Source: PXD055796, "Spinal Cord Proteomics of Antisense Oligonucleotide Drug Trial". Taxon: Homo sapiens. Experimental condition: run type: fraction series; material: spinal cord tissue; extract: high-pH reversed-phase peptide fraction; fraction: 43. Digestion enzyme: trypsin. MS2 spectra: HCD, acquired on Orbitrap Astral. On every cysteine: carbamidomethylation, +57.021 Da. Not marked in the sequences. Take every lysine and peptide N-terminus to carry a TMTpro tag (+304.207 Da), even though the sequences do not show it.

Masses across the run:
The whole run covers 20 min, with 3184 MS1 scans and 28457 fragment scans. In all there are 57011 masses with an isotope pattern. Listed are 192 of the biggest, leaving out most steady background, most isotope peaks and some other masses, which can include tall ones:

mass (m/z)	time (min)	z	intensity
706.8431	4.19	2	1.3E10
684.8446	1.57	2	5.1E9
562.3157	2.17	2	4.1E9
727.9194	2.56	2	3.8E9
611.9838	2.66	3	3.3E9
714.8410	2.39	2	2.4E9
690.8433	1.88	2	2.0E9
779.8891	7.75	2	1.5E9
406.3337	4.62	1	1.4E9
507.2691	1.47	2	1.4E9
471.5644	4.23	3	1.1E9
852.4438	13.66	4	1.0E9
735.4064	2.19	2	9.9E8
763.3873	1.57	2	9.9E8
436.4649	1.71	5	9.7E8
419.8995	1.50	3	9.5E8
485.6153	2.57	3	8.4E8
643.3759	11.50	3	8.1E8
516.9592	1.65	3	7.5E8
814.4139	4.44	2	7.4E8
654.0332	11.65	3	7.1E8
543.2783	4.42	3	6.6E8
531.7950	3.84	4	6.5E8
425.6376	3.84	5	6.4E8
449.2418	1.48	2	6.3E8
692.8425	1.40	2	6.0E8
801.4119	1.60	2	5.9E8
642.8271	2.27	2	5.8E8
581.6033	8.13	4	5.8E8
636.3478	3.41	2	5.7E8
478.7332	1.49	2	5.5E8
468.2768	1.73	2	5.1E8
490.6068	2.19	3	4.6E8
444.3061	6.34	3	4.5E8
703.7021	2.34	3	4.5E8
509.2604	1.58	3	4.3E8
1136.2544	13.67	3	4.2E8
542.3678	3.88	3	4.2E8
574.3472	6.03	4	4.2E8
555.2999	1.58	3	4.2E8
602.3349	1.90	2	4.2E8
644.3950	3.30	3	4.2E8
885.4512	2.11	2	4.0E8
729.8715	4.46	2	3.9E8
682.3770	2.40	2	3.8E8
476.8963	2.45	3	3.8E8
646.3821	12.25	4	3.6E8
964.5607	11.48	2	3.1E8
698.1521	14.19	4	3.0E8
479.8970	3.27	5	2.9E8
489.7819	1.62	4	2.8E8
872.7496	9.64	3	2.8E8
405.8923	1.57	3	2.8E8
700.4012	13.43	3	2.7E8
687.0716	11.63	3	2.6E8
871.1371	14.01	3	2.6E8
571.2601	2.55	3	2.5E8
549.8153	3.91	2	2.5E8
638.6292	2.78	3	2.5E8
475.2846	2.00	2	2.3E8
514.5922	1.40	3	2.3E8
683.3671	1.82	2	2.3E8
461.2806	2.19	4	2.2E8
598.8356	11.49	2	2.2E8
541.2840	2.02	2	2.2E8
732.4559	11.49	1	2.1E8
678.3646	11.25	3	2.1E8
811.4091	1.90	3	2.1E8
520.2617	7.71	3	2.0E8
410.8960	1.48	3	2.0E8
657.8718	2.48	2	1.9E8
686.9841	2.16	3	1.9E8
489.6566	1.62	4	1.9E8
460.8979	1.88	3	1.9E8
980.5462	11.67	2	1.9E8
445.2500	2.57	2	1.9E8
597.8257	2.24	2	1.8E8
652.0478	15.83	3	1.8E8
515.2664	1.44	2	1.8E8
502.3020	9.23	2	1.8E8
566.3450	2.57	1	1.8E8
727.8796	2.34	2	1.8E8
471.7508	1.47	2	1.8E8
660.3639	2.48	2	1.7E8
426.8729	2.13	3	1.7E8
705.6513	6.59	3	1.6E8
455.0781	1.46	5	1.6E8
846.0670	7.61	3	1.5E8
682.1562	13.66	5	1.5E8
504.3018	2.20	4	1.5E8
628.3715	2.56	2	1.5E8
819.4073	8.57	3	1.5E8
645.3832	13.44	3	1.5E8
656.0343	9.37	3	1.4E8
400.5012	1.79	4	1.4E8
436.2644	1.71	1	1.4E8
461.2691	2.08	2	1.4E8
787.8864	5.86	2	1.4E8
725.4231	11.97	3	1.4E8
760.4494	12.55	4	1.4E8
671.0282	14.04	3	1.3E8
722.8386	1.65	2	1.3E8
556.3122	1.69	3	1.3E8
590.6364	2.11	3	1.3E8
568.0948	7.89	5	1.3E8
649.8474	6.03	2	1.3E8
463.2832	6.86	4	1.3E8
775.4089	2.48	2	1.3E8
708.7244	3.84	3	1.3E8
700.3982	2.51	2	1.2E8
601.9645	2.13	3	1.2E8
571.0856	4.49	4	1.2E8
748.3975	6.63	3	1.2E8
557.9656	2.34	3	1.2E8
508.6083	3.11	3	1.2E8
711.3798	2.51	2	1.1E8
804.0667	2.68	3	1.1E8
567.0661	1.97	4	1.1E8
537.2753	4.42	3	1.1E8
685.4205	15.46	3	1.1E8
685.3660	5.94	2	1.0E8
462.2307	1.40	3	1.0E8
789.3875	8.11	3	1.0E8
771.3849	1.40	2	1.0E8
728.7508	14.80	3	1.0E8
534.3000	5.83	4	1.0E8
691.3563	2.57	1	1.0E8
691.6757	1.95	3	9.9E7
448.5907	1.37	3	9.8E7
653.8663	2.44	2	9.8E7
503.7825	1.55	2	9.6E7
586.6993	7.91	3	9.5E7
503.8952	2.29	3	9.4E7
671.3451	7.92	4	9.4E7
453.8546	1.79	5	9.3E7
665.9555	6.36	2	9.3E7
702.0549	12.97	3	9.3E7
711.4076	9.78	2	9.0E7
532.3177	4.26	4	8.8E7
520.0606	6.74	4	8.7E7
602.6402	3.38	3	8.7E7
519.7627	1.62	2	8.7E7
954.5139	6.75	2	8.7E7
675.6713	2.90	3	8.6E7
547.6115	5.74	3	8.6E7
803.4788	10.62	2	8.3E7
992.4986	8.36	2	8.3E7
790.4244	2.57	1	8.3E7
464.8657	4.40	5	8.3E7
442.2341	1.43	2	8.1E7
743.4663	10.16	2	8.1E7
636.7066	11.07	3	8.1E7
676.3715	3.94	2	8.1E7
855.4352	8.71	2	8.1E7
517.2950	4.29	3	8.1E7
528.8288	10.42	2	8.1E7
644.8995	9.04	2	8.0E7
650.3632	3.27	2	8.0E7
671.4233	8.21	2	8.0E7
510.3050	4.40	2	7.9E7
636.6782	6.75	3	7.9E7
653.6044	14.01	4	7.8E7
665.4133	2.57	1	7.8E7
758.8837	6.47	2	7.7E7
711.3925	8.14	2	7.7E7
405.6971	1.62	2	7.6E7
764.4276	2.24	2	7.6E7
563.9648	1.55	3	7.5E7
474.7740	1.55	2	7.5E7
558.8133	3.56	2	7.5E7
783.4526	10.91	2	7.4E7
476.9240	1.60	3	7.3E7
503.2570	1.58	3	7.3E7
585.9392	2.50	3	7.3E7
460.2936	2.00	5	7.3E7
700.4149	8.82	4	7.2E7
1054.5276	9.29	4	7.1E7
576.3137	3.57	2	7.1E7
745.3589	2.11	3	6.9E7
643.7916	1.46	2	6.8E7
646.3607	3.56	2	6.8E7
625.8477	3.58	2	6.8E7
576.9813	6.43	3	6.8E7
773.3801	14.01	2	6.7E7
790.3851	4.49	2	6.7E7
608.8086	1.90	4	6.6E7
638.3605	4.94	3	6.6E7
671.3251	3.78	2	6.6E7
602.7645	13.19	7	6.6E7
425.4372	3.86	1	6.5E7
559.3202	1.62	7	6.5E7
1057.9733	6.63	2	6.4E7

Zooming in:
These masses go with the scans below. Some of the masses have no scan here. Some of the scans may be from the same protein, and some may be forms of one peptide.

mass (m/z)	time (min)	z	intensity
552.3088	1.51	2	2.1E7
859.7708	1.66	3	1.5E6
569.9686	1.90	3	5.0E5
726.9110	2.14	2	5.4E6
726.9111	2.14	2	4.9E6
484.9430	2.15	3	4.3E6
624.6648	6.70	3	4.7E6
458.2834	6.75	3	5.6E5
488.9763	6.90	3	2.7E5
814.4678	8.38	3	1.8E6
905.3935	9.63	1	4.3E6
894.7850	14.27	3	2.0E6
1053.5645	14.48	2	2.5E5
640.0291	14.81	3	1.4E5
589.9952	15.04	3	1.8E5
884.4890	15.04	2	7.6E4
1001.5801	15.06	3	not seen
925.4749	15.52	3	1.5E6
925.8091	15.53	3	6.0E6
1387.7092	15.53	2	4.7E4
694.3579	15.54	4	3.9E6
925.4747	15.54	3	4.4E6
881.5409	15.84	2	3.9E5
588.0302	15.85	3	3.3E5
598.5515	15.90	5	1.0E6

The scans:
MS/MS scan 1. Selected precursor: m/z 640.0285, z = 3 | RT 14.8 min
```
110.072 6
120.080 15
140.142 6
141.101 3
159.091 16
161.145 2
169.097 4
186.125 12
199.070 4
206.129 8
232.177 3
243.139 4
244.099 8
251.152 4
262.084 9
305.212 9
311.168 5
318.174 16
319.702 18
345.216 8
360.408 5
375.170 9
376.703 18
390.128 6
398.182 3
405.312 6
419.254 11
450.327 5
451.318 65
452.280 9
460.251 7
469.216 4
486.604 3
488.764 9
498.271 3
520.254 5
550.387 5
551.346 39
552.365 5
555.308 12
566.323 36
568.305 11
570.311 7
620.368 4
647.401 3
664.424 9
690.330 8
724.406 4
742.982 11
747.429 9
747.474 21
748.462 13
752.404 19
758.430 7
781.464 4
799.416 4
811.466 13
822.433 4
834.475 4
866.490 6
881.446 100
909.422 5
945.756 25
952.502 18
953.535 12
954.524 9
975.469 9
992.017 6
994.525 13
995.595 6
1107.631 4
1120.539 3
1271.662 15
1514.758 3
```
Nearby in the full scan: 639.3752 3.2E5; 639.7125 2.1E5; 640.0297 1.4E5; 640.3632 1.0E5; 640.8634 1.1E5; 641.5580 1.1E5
Interpreted peaks:
451.318,y1
550.387,y2
664.424,y3
811.466,y4
419.254,b1
566.323,b2
752.404,b3
881.446,b4
994.525,b5
647.401,y3-NH3
724.406,a3
375.170,int. LM(+15.99)N
120.080,immonium F
159.091,immonium W
305.212,intact tag
Top candidate: NFWELLM(+15.99)NVK (very high, 99%)

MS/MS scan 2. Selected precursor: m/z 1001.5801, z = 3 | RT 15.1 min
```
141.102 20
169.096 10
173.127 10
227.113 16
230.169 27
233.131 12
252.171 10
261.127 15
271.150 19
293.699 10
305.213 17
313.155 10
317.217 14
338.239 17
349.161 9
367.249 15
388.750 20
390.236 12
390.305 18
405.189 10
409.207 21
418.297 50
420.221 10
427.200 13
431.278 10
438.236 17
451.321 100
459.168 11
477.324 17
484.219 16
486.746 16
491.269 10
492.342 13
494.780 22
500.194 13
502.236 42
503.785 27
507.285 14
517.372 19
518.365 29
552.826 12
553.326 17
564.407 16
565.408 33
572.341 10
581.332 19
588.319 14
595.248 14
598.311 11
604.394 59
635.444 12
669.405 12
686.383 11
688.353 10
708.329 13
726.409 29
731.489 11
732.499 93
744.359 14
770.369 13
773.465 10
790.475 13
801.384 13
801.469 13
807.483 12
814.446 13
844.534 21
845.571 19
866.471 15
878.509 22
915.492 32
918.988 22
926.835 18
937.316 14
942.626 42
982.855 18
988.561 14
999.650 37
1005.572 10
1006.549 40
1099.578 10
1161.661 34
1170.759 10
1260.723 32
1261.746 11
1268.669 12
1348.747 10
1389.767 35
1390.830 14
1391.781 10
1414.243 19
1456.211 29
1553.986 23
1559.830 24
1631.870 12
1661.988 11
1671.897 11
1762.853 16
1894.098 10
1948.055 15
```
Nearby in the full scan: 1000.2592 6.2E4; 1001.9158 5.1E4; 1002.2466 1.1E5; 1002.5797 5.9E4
Interpreted peaks:
451.321,y1
564.407,y2
635.444,y3
732.499,y4
845.571,y5
942.626,y6
999.650,y7
807.483,y13++
418.297,b1
517.372,b2
604.394,b3
790.475,b4
1005.572,b6
1161.661,b8
1260.723,b9
1389.767,b10
988.561,b6-NH3
390.305,a1
305.213,intact tag
Top candidate: IVSWSQVGVEPSIM(+15.99)GIGPIPAIK (very high, 99%)

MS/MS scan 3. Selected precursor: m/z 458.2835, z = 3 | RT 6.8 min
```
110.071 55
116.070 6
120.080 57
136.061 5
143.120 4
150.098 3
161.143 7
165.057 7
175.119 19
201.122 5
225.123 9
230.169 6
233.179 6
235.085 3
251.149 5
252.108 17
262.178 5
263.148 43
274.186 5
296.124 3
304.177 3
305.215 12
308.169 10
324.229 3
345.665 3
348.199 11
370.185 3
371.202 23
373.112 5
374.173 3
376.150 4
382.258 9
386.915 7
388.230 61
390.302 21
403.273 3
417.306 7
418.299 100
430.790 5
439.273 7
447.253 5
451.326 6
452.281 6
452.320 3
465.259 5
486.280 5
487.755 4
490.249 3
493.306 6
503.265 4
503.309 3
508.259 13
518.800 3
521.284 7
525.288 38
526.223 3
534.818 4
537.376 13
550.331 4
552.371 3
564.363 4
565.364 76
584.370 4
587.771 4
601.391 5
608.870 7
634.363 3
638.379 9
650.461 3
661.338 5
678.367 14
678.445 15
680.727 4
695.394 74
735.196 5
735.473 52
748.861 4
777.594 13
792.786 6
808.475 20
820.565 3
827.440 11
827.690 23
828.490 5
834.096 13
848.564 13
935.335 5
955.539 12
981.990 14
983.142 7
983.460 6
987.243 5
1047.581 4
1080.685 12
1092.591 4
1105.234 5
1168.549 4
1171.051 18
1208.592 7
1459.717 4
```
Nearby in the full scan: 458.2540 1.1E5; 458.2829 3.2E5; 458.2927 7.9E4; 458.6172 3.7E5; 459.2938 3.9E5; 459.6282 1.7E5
Interpreted peaks:
175.119,y1
274.186,y2
388.230,y3
525.288,y4
263.148,y4++
638.379,y5
695.394,y6
348.199,y6++
808.475,y7
955.539,y8
418.299,b1
565.364,b2
678.445,b3
735.473,b4
848.564,b5
493.306,b6++
550.331,b7++
371.202,y3-NH3
508.259,y4-NH3
678.367,y6-NH3
390.302,a1
537.376,a2
650.461,a3
820.565,a5
452.281,prec-H2O+++
251.149,int. LH
252.108,int. HN
308.169,int. GLH
110.071,immonium H
120.080,immonium F
305.215,intact tag
Top candidate: LFLGLHNVR (very high, 99%)

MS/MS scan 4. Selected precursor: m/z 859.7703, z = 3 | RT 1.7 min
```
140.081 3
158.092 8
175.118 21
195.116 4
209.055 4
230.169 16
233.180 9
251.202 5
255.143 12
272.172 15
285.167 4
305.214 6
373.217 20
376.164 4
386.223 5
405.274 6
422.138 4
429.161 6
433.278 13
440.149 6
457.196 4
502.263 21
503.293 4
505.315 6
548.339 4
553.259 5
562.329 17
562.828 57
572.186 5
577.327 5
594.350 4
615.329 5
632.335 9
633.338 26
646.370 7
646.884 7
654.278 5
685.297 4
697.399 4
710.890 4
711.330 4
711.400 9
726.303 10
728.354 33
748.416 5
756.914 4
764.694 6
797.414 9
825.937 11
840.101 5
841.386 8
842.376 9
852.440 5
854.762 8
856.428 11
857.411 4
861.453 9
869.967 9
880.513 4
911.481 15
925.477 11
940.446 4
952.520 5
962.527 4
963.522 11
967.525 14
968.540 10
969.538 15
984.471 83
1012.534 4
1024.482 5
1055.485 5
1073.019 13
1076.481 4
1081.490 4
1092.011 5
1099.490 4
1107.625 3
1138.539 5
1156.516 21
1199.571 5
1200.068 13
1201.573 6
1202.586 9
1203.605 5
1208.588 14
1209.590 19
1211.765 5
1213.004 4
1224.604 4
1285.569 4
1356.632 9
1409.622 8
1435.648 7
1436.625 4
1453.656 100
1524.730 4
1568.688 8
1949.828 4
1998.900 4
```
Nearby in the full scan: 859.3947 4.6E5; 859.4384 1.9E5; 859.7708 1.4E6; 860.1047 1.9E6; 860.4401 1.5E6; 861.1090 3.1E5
Interpreted peaks:
175.118,y1
272.172,y2
373.217,y3
502.263,y4
728.354,y6
856.428,y7
984.471,y9
1099.490,y10
1156.516,y11
1285.569,y12
1453.656,y14
1568.688,y15
1073.019,y18++
433.278,b1
577.327,b3
505.315,b4++
562.828,b5++
646.884,b7++
711.400,b8++
797.414,b10++
825.937,b11++
861.453,b12++
925.477,b13++
158.092,y1-NH3
255.143,y2-NH3
711.330,y6-NH3
1081.490,y10-H2O
1435.648,y14-H2O
1436.625,y14-NH3
1107.625,b5-NH3
852.440,b12-H2O++
405.274,a1
457.196,int. PEET
548.339,int. KD
305.214,intact tag
Top candidate: QGSKDPAEGDGAQPEETPR (very high, 99%)

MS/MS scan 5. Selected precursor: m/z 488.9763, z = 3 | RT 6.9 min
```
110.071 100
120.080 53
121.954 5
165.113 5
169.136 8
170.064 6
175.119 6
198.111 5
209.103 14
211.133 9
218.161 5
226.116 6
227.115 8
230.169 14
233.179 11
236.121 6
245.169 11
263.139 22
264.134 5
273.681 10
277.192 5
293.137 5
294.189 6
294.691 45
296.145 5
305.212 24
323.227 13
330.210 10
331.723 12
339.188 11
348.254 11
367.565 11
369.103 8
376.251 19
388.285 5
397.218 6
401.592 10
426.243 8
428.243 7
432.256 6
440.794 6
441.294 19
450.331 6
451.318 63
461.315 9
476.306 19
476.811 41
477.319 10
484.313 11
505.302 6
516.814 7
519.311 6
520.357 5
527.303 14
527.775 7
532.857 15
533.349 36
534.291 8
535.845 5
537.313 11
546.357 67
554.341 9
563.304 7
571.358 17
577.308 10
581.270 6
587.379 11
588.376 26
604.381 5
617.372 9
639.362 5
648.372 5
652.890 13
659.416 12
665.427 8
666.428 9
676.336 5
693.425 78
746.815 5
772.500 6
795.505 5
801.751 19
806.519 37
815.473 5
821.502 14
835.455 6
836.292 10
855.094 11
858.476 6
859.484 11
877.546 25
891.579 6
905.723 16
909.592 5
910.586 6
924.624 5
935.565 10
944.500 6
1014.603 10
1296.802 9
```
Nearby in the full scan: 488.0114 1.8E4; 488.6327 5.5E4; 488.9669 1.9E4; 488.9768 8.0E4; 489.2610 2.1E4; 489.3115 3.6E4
Interpreted peaks:
451.318,y1
588.376,y2
294.691,y2++
659.416,y3
330.210,y3++
772.500,y4
376.251,b1
546.357,b3
693.425,b4
877.546,b6
1014.603,b7
571.358,y2-NH3
348.254,a1
665.427,a4
209.103,int. AH
110.071,immonium H
120.080,immonium F
305.212,intact tag
Top candidate: ALGFLAHK (very high, 99%)

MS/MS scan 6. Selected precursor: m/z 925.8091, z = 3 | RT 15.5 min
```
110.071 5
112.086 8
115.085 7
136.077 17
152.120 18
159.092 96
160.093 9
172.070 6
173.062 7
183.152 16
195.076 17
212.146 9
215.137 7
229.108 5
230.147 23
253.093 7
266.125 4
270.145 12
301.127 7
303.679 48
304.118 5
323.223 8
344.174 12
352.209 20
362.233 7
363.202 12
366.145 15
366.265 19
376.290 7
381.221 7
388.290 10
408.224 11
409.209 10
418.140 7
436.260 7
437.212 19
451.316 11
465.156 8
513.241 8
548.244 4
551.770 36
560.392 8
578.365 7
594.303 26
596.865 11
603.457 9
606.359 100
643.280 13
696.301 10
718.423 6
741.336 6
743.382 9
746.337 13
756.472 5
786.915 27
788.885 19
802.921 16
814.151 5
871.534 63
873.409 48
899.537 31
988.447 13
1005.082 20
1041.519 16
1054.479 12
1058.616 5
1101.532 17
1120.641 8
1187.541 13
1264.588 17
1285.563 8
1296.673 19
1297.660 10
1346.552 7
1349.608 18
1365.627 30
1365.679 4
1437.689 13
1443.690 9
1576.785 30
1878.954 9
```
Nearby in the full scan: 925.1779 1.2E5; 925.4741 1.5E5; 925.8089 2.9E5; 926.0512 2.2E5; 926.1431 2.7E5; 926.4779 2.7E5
Interpreted peaks:
873.409,y6
437.212,y6++
988.447,y7
1101.532,y8
1264.588,y9
1365.627,y10
362.233,b1
606.359,b3
899.537,b6
344.174,y2-NH3
578.365,a3
871.534,a6
594.303,int. PPVWN
110.071,immonium H
112.086,immonium R-NH3
136.077,immonium Y
159.092,immonium W
Top candidate: GPFPPVWNPITYLDHNNFWR as its M+1 isotope (high, 90%)

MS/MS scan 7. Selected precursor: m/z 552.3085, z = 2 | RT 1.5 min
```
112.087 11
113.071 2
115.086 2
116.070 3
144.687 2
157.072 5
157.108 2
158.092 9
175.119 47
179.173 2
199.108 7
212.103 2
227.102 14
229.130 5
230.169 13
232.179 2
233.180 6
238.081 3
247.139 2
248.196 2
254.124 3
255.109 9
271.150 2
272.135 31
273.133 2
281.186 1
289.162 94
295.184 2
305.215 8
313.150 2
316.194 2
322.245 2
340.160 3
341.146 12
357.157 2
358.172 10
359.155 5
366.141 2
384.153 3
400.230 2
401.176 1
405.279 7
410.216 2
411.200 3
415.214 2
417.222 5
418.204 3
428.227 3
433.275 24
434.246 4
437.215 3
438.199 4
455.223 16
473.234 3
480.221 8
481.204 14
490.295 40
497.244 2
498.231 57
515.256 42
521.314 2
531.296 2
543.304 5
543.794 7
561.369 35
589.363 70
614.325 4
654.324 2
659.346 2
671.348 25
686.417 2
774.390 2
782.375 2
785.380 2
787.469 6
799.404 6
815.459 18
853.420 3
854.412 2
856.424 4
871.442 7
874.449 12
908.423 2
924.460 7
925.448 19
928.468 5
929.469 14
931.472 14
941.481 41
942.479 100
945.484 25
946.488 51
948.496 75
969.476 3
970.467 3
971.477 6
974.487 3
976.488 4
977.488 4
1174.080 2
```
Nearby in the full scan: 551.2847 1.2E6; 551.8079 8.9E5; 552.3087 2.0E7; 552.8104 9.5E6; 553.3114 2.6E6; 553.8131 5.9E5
Interpreted peaks:
175.119,y1
289.162,y2
418.204,y3
515.256,y4
614.325,y5
671.348,y6
433.275,b1
490.295,b2
589.363,b3
686.417,b4
815.459,b5
157.108,y1-H2O
158.092,y1-NH3
271.150,y2-H2O
272.135,y2-NH3
401.176,y3-NH3
497.244,y4-H2O
498.231,y4-NH3
654.324,y6-NH3
405.279,a1
561.369,a3
787.469,a5
543.304,prec-H2O++
543.794,prec-NH3++
199.108,int. PE-CO
227.102,int. PE
341.146,int. PEN
112.087,immonium R-NH3
305.215,intact tag
Top candidate: QGVPENR (very high, 99%)

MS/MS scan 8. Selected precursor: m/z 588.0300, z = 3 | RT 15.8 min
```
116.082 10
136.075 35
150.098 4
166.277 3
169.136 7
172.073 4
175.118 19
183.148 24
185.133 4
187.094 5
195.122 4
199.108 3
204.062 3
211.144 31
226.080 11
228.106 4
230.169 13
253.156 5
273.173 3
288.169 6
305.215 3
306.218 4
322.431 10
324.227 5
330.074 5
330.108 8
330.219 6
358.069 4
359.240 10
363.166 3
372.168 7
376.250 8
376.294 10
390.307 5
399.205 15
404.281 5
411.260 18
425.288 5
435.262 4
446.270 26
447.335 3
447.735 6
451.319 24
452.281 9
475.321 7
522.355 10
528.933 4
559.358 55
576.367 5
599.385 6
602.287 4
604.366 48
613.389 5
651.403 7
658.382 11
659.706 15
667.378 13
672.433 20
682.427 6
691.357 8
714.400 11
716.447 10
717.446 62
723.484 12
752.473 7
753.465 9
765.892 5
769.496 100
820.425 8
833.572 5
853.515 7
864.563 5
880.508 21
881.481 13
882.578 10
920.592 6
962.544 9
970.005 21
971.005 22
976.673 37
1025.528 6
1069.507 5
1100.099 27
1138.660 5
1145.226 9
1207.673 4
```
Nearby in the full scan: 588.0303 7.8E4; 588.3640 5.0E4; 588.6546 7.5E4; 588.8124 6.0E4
Interpreted peaks:
175.118,y1
359.240,y3
446.270,y4
559.358,y5
672.433,y6
769.496,y7
882.578,y8
404.281,b1
475.321,b2
604.366,b3
717.446,b4
880.508,b5
752.473,y7-NH3
376.250,y7-H2O++
864.563,y8-H2O
376.294,a1
576.367,a3
183.148,int. LP-CO
211.144,int. LP
324.227,int. LPL
411.260,int. PLLS
136.075,immonium Y
305.215,intact tag
Top candidate: VAELYLPLLSIAR (very high, 99%)

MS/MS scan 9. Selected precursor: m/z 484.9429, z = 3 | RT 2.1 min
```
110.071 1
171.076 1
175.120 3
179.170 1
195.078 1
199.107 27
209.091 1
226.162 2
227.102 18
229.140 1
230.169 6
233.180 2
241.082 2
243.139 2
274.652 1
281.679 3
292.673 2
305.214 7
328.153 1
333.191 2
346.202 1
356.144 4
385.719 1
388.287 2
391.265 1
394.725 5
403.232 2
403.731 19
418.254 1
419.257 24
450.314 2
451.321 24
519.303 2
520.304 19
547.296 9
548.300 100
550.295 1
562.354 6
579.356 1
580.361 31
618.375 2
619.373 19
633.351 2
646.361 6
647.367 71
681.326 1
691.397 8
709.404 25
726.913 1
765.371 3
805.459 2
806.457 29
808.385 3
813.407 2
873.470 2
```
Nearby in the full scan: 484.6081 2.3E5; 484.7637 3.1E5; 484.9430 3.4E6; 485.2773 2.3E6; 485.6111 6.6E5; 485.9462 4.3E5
Interpreted peaks:
451.321,y1
226.162,y1++
580.361,y2
709.404,y3
806.457,y4
403.731,y4++
419.257,b1
548.300,b2
647.367,b3
873.470,b5
562.354,y2-H2O
281.679,y2-H2O++
691.397,y3-H2O
346.202,y3-H2O++
394.725,y4-H2O++
391.265,a1
520.304,a2
619.373,a3
726.913,prec++
199.107,int. PE-CO
209.091,int. PE-H2O
227.102,int. PE
356.144,int. PEE
305.214,intact tag
Top candidate: NEVPEEK (very high, 98%)

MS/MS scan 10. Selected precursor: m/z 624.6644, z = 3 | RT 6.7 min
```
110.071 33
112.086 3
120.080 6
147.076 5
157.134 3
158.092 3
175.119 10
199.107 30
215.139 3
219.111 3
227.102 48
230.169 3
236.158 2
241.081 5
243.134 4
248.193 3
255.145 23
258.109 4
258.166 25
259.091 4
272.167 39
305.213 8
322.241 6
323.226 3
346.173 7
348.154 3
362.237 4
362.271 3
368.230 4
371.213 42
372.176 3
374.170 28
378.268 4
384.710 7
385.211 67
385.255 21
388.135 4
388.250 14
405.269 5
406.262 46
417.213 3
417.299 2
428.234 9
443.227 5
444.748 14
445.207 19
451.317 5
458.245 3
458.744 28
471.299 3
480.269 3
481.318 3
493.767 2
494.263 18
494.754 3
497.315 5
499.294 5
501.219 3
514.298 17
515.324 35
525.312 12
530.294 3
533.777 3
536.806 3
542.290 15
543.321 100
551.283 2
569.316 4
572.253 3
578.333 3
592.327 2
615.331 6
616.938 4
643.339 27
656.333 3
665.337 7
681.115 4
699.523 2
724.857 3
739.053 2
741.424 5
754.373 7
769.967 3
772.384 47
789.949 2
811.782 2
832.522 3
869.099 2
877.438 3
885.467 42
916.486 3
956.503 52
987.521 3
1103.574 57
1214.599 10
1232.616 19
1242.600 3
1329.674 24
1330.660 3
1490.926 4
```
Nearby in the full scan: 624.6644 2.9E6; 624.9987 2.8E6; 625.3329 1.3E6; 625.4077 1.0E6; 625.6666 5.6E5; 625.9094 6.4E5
Interpreted peaks:
175.119,y1
385.255,y3
514.298,y4
643.339,y5
772.384,y6
885.467,y7
956.503,y8
1103.574,y9
1232.616,y10
1329.674,y11
665.337,y11++
406.262,b1
543.321,b2
385.211,b4++
916.486,b5
458.744,b5++
987.521,b6
494.263,b6++
615.331,b8++
158.092,y1-NH3
255.145,y2-NH3
368.230,y3-NH3
754.373,y6-H2O
1214.599,y10-H2O
656.333,y11-H2O++
724.857,y12-H2O++
525.312,b2-H2O
378.268,a1
515.324,a2
199.107,int. PE-CO
215.139,int. IE-CO
219.111,int. FA
227.102,int. PE
241.081,int. EE-H2O
243.134,int. IE
259.091,int. EE
348.154,int. EFA
372.176,int. IEE
374.170,int. PEF
388.135,int. EEE
445.207,int. PEFA
501.219,int. IEEE
110.071,immonium H
112.086,immonium R-NH3
120.080,immonium F
305.213,intact tag
Top candidate: THPEFAIEEELPR (very high, 99%)

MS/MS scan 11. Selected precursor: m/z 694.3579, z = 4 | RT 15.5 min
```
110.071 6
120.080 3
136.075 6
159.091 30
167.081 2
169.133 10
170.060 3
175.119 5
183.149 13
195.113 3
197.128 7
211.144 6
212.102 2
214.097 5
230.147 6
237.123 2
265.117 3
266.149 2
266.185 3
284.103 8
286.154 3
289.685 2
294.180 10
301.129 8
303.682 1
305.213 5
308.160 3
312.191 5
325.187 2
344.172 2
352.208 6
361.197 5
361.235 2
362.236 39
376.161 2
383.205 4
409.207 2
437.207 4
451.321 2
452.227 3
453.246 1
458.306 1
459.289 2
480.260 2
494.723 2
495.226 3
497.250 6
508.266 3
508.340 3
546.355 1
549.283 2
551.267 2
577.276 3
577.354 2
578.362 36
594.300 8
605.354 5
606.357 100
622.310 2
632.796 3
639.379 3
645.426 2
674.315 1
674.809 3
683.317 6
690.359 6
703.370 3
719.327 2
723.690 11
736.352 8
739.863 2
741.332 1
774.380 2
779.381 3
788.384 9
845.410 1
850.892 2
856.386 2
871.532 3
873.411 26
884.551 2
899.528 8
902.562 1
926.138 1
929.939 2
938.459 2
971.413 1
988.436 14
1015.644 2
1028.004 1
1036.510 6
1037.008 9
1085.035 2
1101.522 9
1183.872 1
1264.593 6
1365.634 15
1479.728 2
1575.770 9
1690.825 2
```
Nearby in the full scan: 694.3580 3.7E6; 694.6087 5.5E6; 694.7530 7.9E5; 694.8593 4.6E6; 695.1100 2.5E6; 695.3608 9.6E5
Interpreted peaks:
175.119,y1
361.197,y2
508.266,y3
622.310,y4
736.352,y5
873.411,y6
437.207,y6++
988.436,y7
494.723,y7++
1101.522,y8
551.267,y8++
1264.593,y9
632.796,y9++
1365.634,y10
683.317,y10++
739.863,y11++
1575.770,y12
788.384,y12++
845.410,y13++
1036.510,y16++
1085.035,y17++
723.690,y17+++
362.236,b1
459.289,b2
606.357,b3
899.528,b6
344.172,y2-NH3
719.327,y5-NH3
856.386,y6-NH3
971.413,y7-NH3
674.315,y10-H2O++
674.809,y10-NH3++
779.381,y12-H2O++
929.939,y14-NH3++
1028.004,y16-NH3++
578.362,a3
871.532,a6
169.133,int. PV-CO
183.149,int. PI-CO
195.113,int. PP
197.128,int. PV
211.144,int. PI
212.102,int. NP
237.123,int. TY-CO
265.117,int. TY
286.154,int. VW
294.180,int. PPV
301.129,int. WN
312.191,int. PIT
325.187,int. NPI
376.161,int. NNF
383.205,int. PVW
480.260,int. PPVW
497.250,int. PVWN
594.300,int. PPVWN
703.370,int. PITYLD
110.071,immonium H
120.080,immonium F
136.075,immonium Y
159.091,immonium W
305.213,intact tag
495.226,y7++ isotope
1037.008,y16++ isotope
Top candidate: GPFPPVWNPITYLDHNNFWR (very high, 99%)
Another precursor seems to contribute: IQVLGSLVSLEMGK (3+), giving y1 451.321, y2 508.340, b2 546.355, y3 639.379, b3 645.426, b6 902.562, b7 1015.644

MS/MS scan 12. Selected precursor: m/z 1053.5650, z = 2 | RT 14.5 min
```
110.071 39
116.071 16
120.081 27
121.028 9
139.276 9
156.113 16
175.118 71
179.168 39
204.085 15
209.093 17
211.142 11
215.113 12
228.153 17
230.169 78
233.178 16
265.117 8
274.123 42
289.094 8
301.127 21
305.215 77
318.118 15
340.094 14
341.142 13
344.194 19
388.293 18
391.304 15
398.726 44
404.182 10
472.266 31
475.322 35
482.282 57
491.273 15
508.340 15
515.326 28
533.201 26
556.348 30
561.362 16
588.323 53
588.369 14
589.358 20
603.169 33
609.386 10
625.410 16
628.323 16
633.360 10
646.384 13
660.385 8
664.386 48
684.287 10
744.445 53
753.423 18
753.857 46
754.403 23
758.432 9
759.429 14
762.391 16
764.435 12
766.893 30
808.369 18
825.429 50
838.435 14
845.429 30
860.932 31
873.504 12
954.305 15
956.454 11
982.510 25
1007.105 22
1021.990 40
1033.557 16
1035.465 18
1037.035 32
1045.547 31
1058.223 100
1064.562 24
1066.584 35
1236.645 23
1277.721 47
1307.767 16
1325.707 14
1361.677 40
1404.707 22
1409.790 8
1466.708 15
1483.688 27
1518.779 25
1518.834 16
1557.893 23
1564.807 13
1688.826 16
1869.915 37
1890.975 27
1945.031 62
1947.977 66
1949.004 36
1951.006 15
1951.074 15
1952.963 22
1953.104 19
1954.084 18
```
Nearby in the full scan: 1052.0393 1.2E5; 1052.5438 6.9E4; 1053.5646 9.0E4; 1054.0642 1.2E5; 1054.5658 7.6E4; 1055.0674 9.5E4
Interpreted peaks:
175.118,y1
515.326,y5
758.432,y7
1361.677,y12
1688.826,y16
475.322,b2
589.358,b3
646.384,b4
873.504,b6
1033.557,b7
215.113,y2-NH3
561.362,a3
305.215,intact tag
Top candidate: LGNGVQCLAMGWGLLGR (high, 90%)

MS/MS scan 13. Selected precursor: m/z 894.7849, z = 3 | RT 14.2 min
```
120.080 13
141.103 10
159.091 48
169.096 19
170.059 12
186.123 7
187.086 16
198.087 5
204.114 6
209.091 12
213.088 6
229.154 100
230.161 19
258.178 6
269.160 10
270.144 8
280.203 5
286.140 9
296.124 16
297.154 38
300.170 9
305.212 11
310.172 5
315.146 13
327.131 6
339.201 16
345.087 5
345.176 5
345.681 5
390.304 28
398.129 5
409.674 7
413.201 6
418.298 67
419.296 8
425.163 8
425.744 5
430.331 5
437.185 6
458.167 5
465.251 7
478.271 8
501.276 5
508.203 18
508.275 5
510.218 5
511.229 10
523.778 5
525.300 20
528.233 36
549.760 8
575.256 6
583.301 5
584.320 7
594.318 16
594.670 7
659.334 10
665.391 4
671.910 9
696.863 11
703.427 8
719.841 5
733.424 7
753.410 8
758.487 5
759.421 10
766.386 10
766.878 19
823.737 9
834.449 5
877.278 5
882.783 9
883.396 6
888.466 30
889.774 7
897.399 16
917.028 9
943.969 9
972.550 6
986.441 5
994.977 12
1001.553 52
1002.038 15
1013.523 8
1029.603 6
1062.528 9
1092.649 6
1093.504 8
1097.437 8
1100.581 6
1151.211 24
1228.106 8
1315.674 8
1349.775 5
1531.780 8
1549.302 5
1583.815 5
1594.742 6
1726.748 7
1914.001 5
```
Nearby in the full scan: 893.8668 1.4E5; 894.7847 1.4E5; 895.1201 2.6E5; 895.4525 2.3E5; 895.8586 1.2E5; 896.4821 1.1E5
Interpreted peaks:
229.154,y2
525.300,y5
418.298,b1
759.421,b4
888.466,b5
1001.553,b6
1315.674,b8
1531.780,b10
339.201,y3-H2O
508.275,y5-NH3
390.304,a1
297.154,int. PAQ
413.201,int. PESV
528.233,int. PESVD
159.091,immonium W
305.212,intact tag
Top candidate: IPEDEIWQSEPESVDVPAQPI (high, 90%)

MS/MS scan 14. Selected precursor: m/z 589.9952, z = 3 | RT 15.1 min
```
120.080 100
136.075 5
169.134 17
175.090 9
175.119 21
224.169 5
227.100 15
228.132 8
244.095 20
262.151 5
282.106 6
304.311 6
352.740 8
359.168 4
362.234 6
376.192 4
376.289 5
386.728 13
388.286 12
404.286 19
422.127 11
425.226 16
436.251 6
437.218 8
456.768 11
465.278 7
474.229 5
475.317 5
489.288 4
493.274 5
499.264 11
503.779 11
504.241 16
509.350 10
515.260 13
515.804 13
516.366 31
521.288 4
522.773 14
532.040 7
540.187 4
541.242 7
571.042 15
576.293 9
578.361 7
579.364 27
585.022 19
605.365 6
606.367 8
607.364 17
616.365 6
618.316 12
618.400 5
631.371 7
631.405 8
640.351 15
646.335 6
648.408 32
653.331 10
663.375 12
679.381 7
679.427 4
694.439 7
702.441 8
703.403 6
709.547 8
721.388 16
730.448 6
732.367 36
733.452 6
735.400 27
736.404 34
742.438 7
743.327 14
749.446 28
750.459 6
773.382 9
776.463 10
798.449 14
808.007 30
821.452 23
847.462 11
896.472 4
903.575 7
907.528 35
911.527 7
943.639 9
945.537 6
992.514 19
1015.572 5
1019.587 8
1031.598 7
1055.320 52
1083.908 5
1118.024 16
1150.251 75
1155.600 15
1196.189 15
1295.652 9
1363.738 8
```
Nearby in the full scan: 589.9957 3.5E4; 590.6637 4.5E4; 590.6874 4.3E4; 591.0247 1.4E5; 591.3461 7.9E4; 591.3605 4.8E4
Interpreted peaks:
175.119,y1
262.151,y2
376.192,y3
618.316,y5
732.367,y6
992.514,y8
404.286,b1
648.408,b3
776.463,b4
359.168,y3-NH3
1019.587,b6-NH3
376.289,a1
504.241,int. LFNE
120.080,immonium F
Top candidate: VLMQLFNEINSR (very high, 99%)

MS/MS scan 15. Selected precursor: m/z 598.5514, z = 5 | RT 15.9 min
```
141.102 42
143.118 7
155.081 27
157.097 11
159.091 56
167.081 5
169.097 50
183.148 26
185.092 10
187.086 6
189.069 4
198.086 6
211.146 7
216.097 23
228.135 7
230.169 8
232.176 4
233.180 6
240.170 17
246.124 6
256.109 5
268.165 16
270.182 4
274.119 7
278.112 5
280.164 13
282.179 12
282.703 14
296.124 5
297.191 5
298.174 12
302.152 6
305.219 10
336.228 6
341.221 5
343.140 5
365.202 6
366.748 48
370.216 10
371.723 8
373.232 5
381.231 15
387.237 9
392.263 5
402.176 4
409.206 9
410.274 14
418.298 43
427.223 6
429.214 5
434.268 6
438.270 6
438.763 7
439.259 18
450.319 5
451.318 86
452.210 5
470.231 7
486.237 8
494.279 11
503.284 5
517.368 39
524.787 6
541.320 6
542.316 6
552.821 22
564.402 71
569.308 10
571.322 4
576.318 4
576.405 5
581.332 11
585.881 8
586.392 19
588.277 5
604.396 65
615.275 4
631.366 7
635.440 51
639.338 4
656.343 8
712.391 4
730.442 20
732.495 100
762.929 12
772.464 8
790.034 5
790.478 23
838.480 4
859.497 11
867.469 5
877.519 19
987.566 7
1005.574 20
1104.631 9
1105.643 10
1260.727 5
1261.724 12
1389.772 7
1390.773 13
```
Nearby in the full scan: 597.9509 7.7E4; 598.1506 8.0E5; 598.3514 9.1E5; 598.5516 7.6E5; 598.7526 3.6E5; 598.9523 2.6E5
Interpreted peaks:
451.318,y1
564.402,y2
282.703,y2++
635.440,y3
732.495,y4
366.748,y4++
418.298,b1
517.368,b2
604.396,b3
790.478,b4
877.519,b5
1005.574,b6
1104.631,b7
1260.727,b9
1389.772,b10
586.392,b3-H2O
772.464,b4-H2O
859.497,b5-H2O
987.566,b6-H2O
576.405,a3
141.102,int. PA-CO
155.081,int. GP
157.097,int. VG
167.081,int. PS-H2O
169.097,int. PA
183.148,int. PI-CO
185.092,int. PS
189.069,int. MG
198.086,int. SQ-H2O
211.146,int. PI
216.097,int. SQ
228.135,int. QV
246.124,int. SW-CO
256.109,int. SW-H2O
268.165,int. IGP
274.119,int. SW
280.164,int. PSI-H2O
282.179,int. IPA
298.174,int. PSI
302.152,int. IMG
402.176,int. WSQ
429.214,int. PSIM
486.237,int. PSIMG
159.091,immonium W
1105.643,b7 isotope
1261.724,b9 isotope
1390.773,b10 isotope
Top candidate: IVSWSQVGVEPSIMGIGPIPAIK as its M+2 isotope (very high, 99%)

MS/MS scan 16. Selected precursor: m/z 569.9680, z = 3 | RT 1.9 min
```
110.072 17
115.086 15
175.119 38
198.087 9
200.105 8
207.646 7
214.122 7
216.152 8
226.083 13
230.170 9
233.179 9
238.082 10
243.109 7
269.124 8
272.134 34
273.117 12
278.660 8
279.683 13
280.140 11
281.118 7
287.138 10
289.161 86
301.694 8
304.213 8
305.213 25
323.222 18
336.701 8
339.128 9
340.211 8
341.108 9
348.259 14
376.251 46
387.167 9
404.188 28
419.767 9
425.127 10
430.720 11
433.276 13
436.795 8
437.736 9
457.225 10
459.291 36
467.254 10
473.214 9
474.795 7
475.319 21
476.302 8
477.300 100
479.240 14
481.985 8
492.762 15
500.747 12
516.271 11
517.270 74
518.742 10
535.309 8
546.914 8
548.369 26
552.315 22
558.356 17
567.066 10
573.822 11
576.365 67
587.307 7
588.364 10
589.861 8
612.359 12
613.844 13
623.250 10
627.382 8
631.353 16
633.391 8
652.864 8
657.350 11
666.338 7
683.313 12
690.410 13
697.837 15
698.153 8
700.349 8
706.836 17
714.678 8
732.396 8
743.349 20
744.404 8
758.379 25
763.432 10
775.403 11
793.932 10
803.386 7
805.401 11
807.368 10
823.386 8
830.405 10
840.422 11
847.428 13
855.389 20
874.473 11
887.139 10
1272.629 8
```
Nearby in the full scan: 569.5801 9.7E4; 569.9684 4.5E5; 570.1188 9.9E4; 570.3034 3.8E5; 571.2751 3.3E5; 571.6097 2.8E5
Interpreted peaks:
175.119,y1
289.161,y2
404.188,y3
517.270,y4
376.251,b1
477.300,b2
576.365,b3
690.410,b4
652.864,b9++
272.134,y2-NH3
500.747,y8-H2O++
459.291,b2-H2O
558.356,b3-H2O
587.307,b8-H2O++
758.379,b11-H2O++
348.259,a1
548.369,a3
305.213,intact tag
Top candidate: ATVNQ(+0.98)DTRLDNR (moderate, 80%); anything else (very low, 20%)

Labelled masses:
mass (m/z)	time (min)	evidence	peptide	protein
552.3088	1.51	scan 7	QGVPENR	ATP2B4
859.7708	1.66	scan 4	QGSKDPAEGDGAQPEETPR	GANAB
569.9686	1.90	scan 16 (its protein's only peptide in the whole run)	ATVNQ(+0.98)DTRLDNR (uncertain)	DARS1, if the peptide is right (rests on one peptide)
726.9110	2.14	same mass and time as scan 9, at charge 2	NEVPEEK	ATP2B4
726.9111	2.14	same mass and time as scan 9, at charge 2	NEVPEEK	ATP2B4
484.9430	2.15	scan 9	NEVPEEK	ATP2B4
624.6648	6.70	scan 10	THPEFAIEEELPR	ATP2B4
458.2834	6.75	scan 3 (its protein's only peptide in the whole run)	LFLGLHNVR	DARS1 (rests on one peptide)
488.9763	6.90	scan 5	ALGFLAHK	MAOB
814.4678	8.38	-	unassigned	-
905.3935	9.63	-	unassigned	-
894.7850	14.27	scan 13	IPEDEIWQSEPESVDVPAQPI	MAOB
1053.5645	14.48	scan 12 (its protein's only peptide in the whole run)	LGNGVQCLAMGWGLLGR	ELANE (rests on one peptide)
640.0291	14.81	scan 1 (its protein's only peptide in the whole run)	NFWELLM(+15.99)NVK	ITM2C (rests on one peptide)
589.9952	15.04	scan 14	VLMQLFNEINSR	ATP2B4
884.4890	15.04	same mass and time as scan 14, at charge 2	VLMQLFNEINSR	ATP2B4
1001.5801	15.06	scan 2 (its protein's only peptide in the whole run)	IVSWSQVGVEPSIM(+15.99)GIGPIPAIK	ACAT2 (rests on one peptide)
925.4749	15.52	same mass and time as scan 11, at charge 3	GPFPPVWNPITYLDHNNFWR	MAOB
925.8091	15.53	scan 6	GPFPPVWNPITYLDHNNFWR as its M+1 isotope	MAOB
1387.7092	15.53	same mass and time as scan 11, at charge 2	GPFPPVWNPITYLDHNNFWR	MAOB
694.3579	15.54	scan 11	GPFPPVWNPITYLDHNNFWR	MAOB
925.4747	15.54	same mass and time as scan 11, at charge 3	GPFPPVWNPITYLDHNNFWR	MAOB
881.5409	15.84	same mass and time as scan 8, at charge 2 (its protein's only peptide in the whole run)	VAELYLPLLSIAR	DOCK6 (rests on one peptide)
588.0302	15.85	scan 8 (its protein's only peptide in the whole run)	VAELYLPLLSIAR	DOCK6 (rests on one peptide)
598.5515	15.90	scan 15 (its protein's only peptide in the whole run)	IVSWSQVGVEPSIMGIGPIPAIK as its M+2 isotope	ACAT2 (rests on one peptide)

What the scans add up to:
- Scans 5, 6, 11 and 13: 3 peptides of Amine oxidase [flavin-containing] B (MAOB, P27338). These scans cover residues 101-120, 457-477 and 506-513 of its 520 residues.
- Scans 7, 9, 10 and 14: 4 peptides of Plasma membrane calcium-transporting ATPase 4 (ATP2B4, P23634). These scans cover residues 304-310, 555-561, 968-979 and 1168-1180 of its 1241 residues.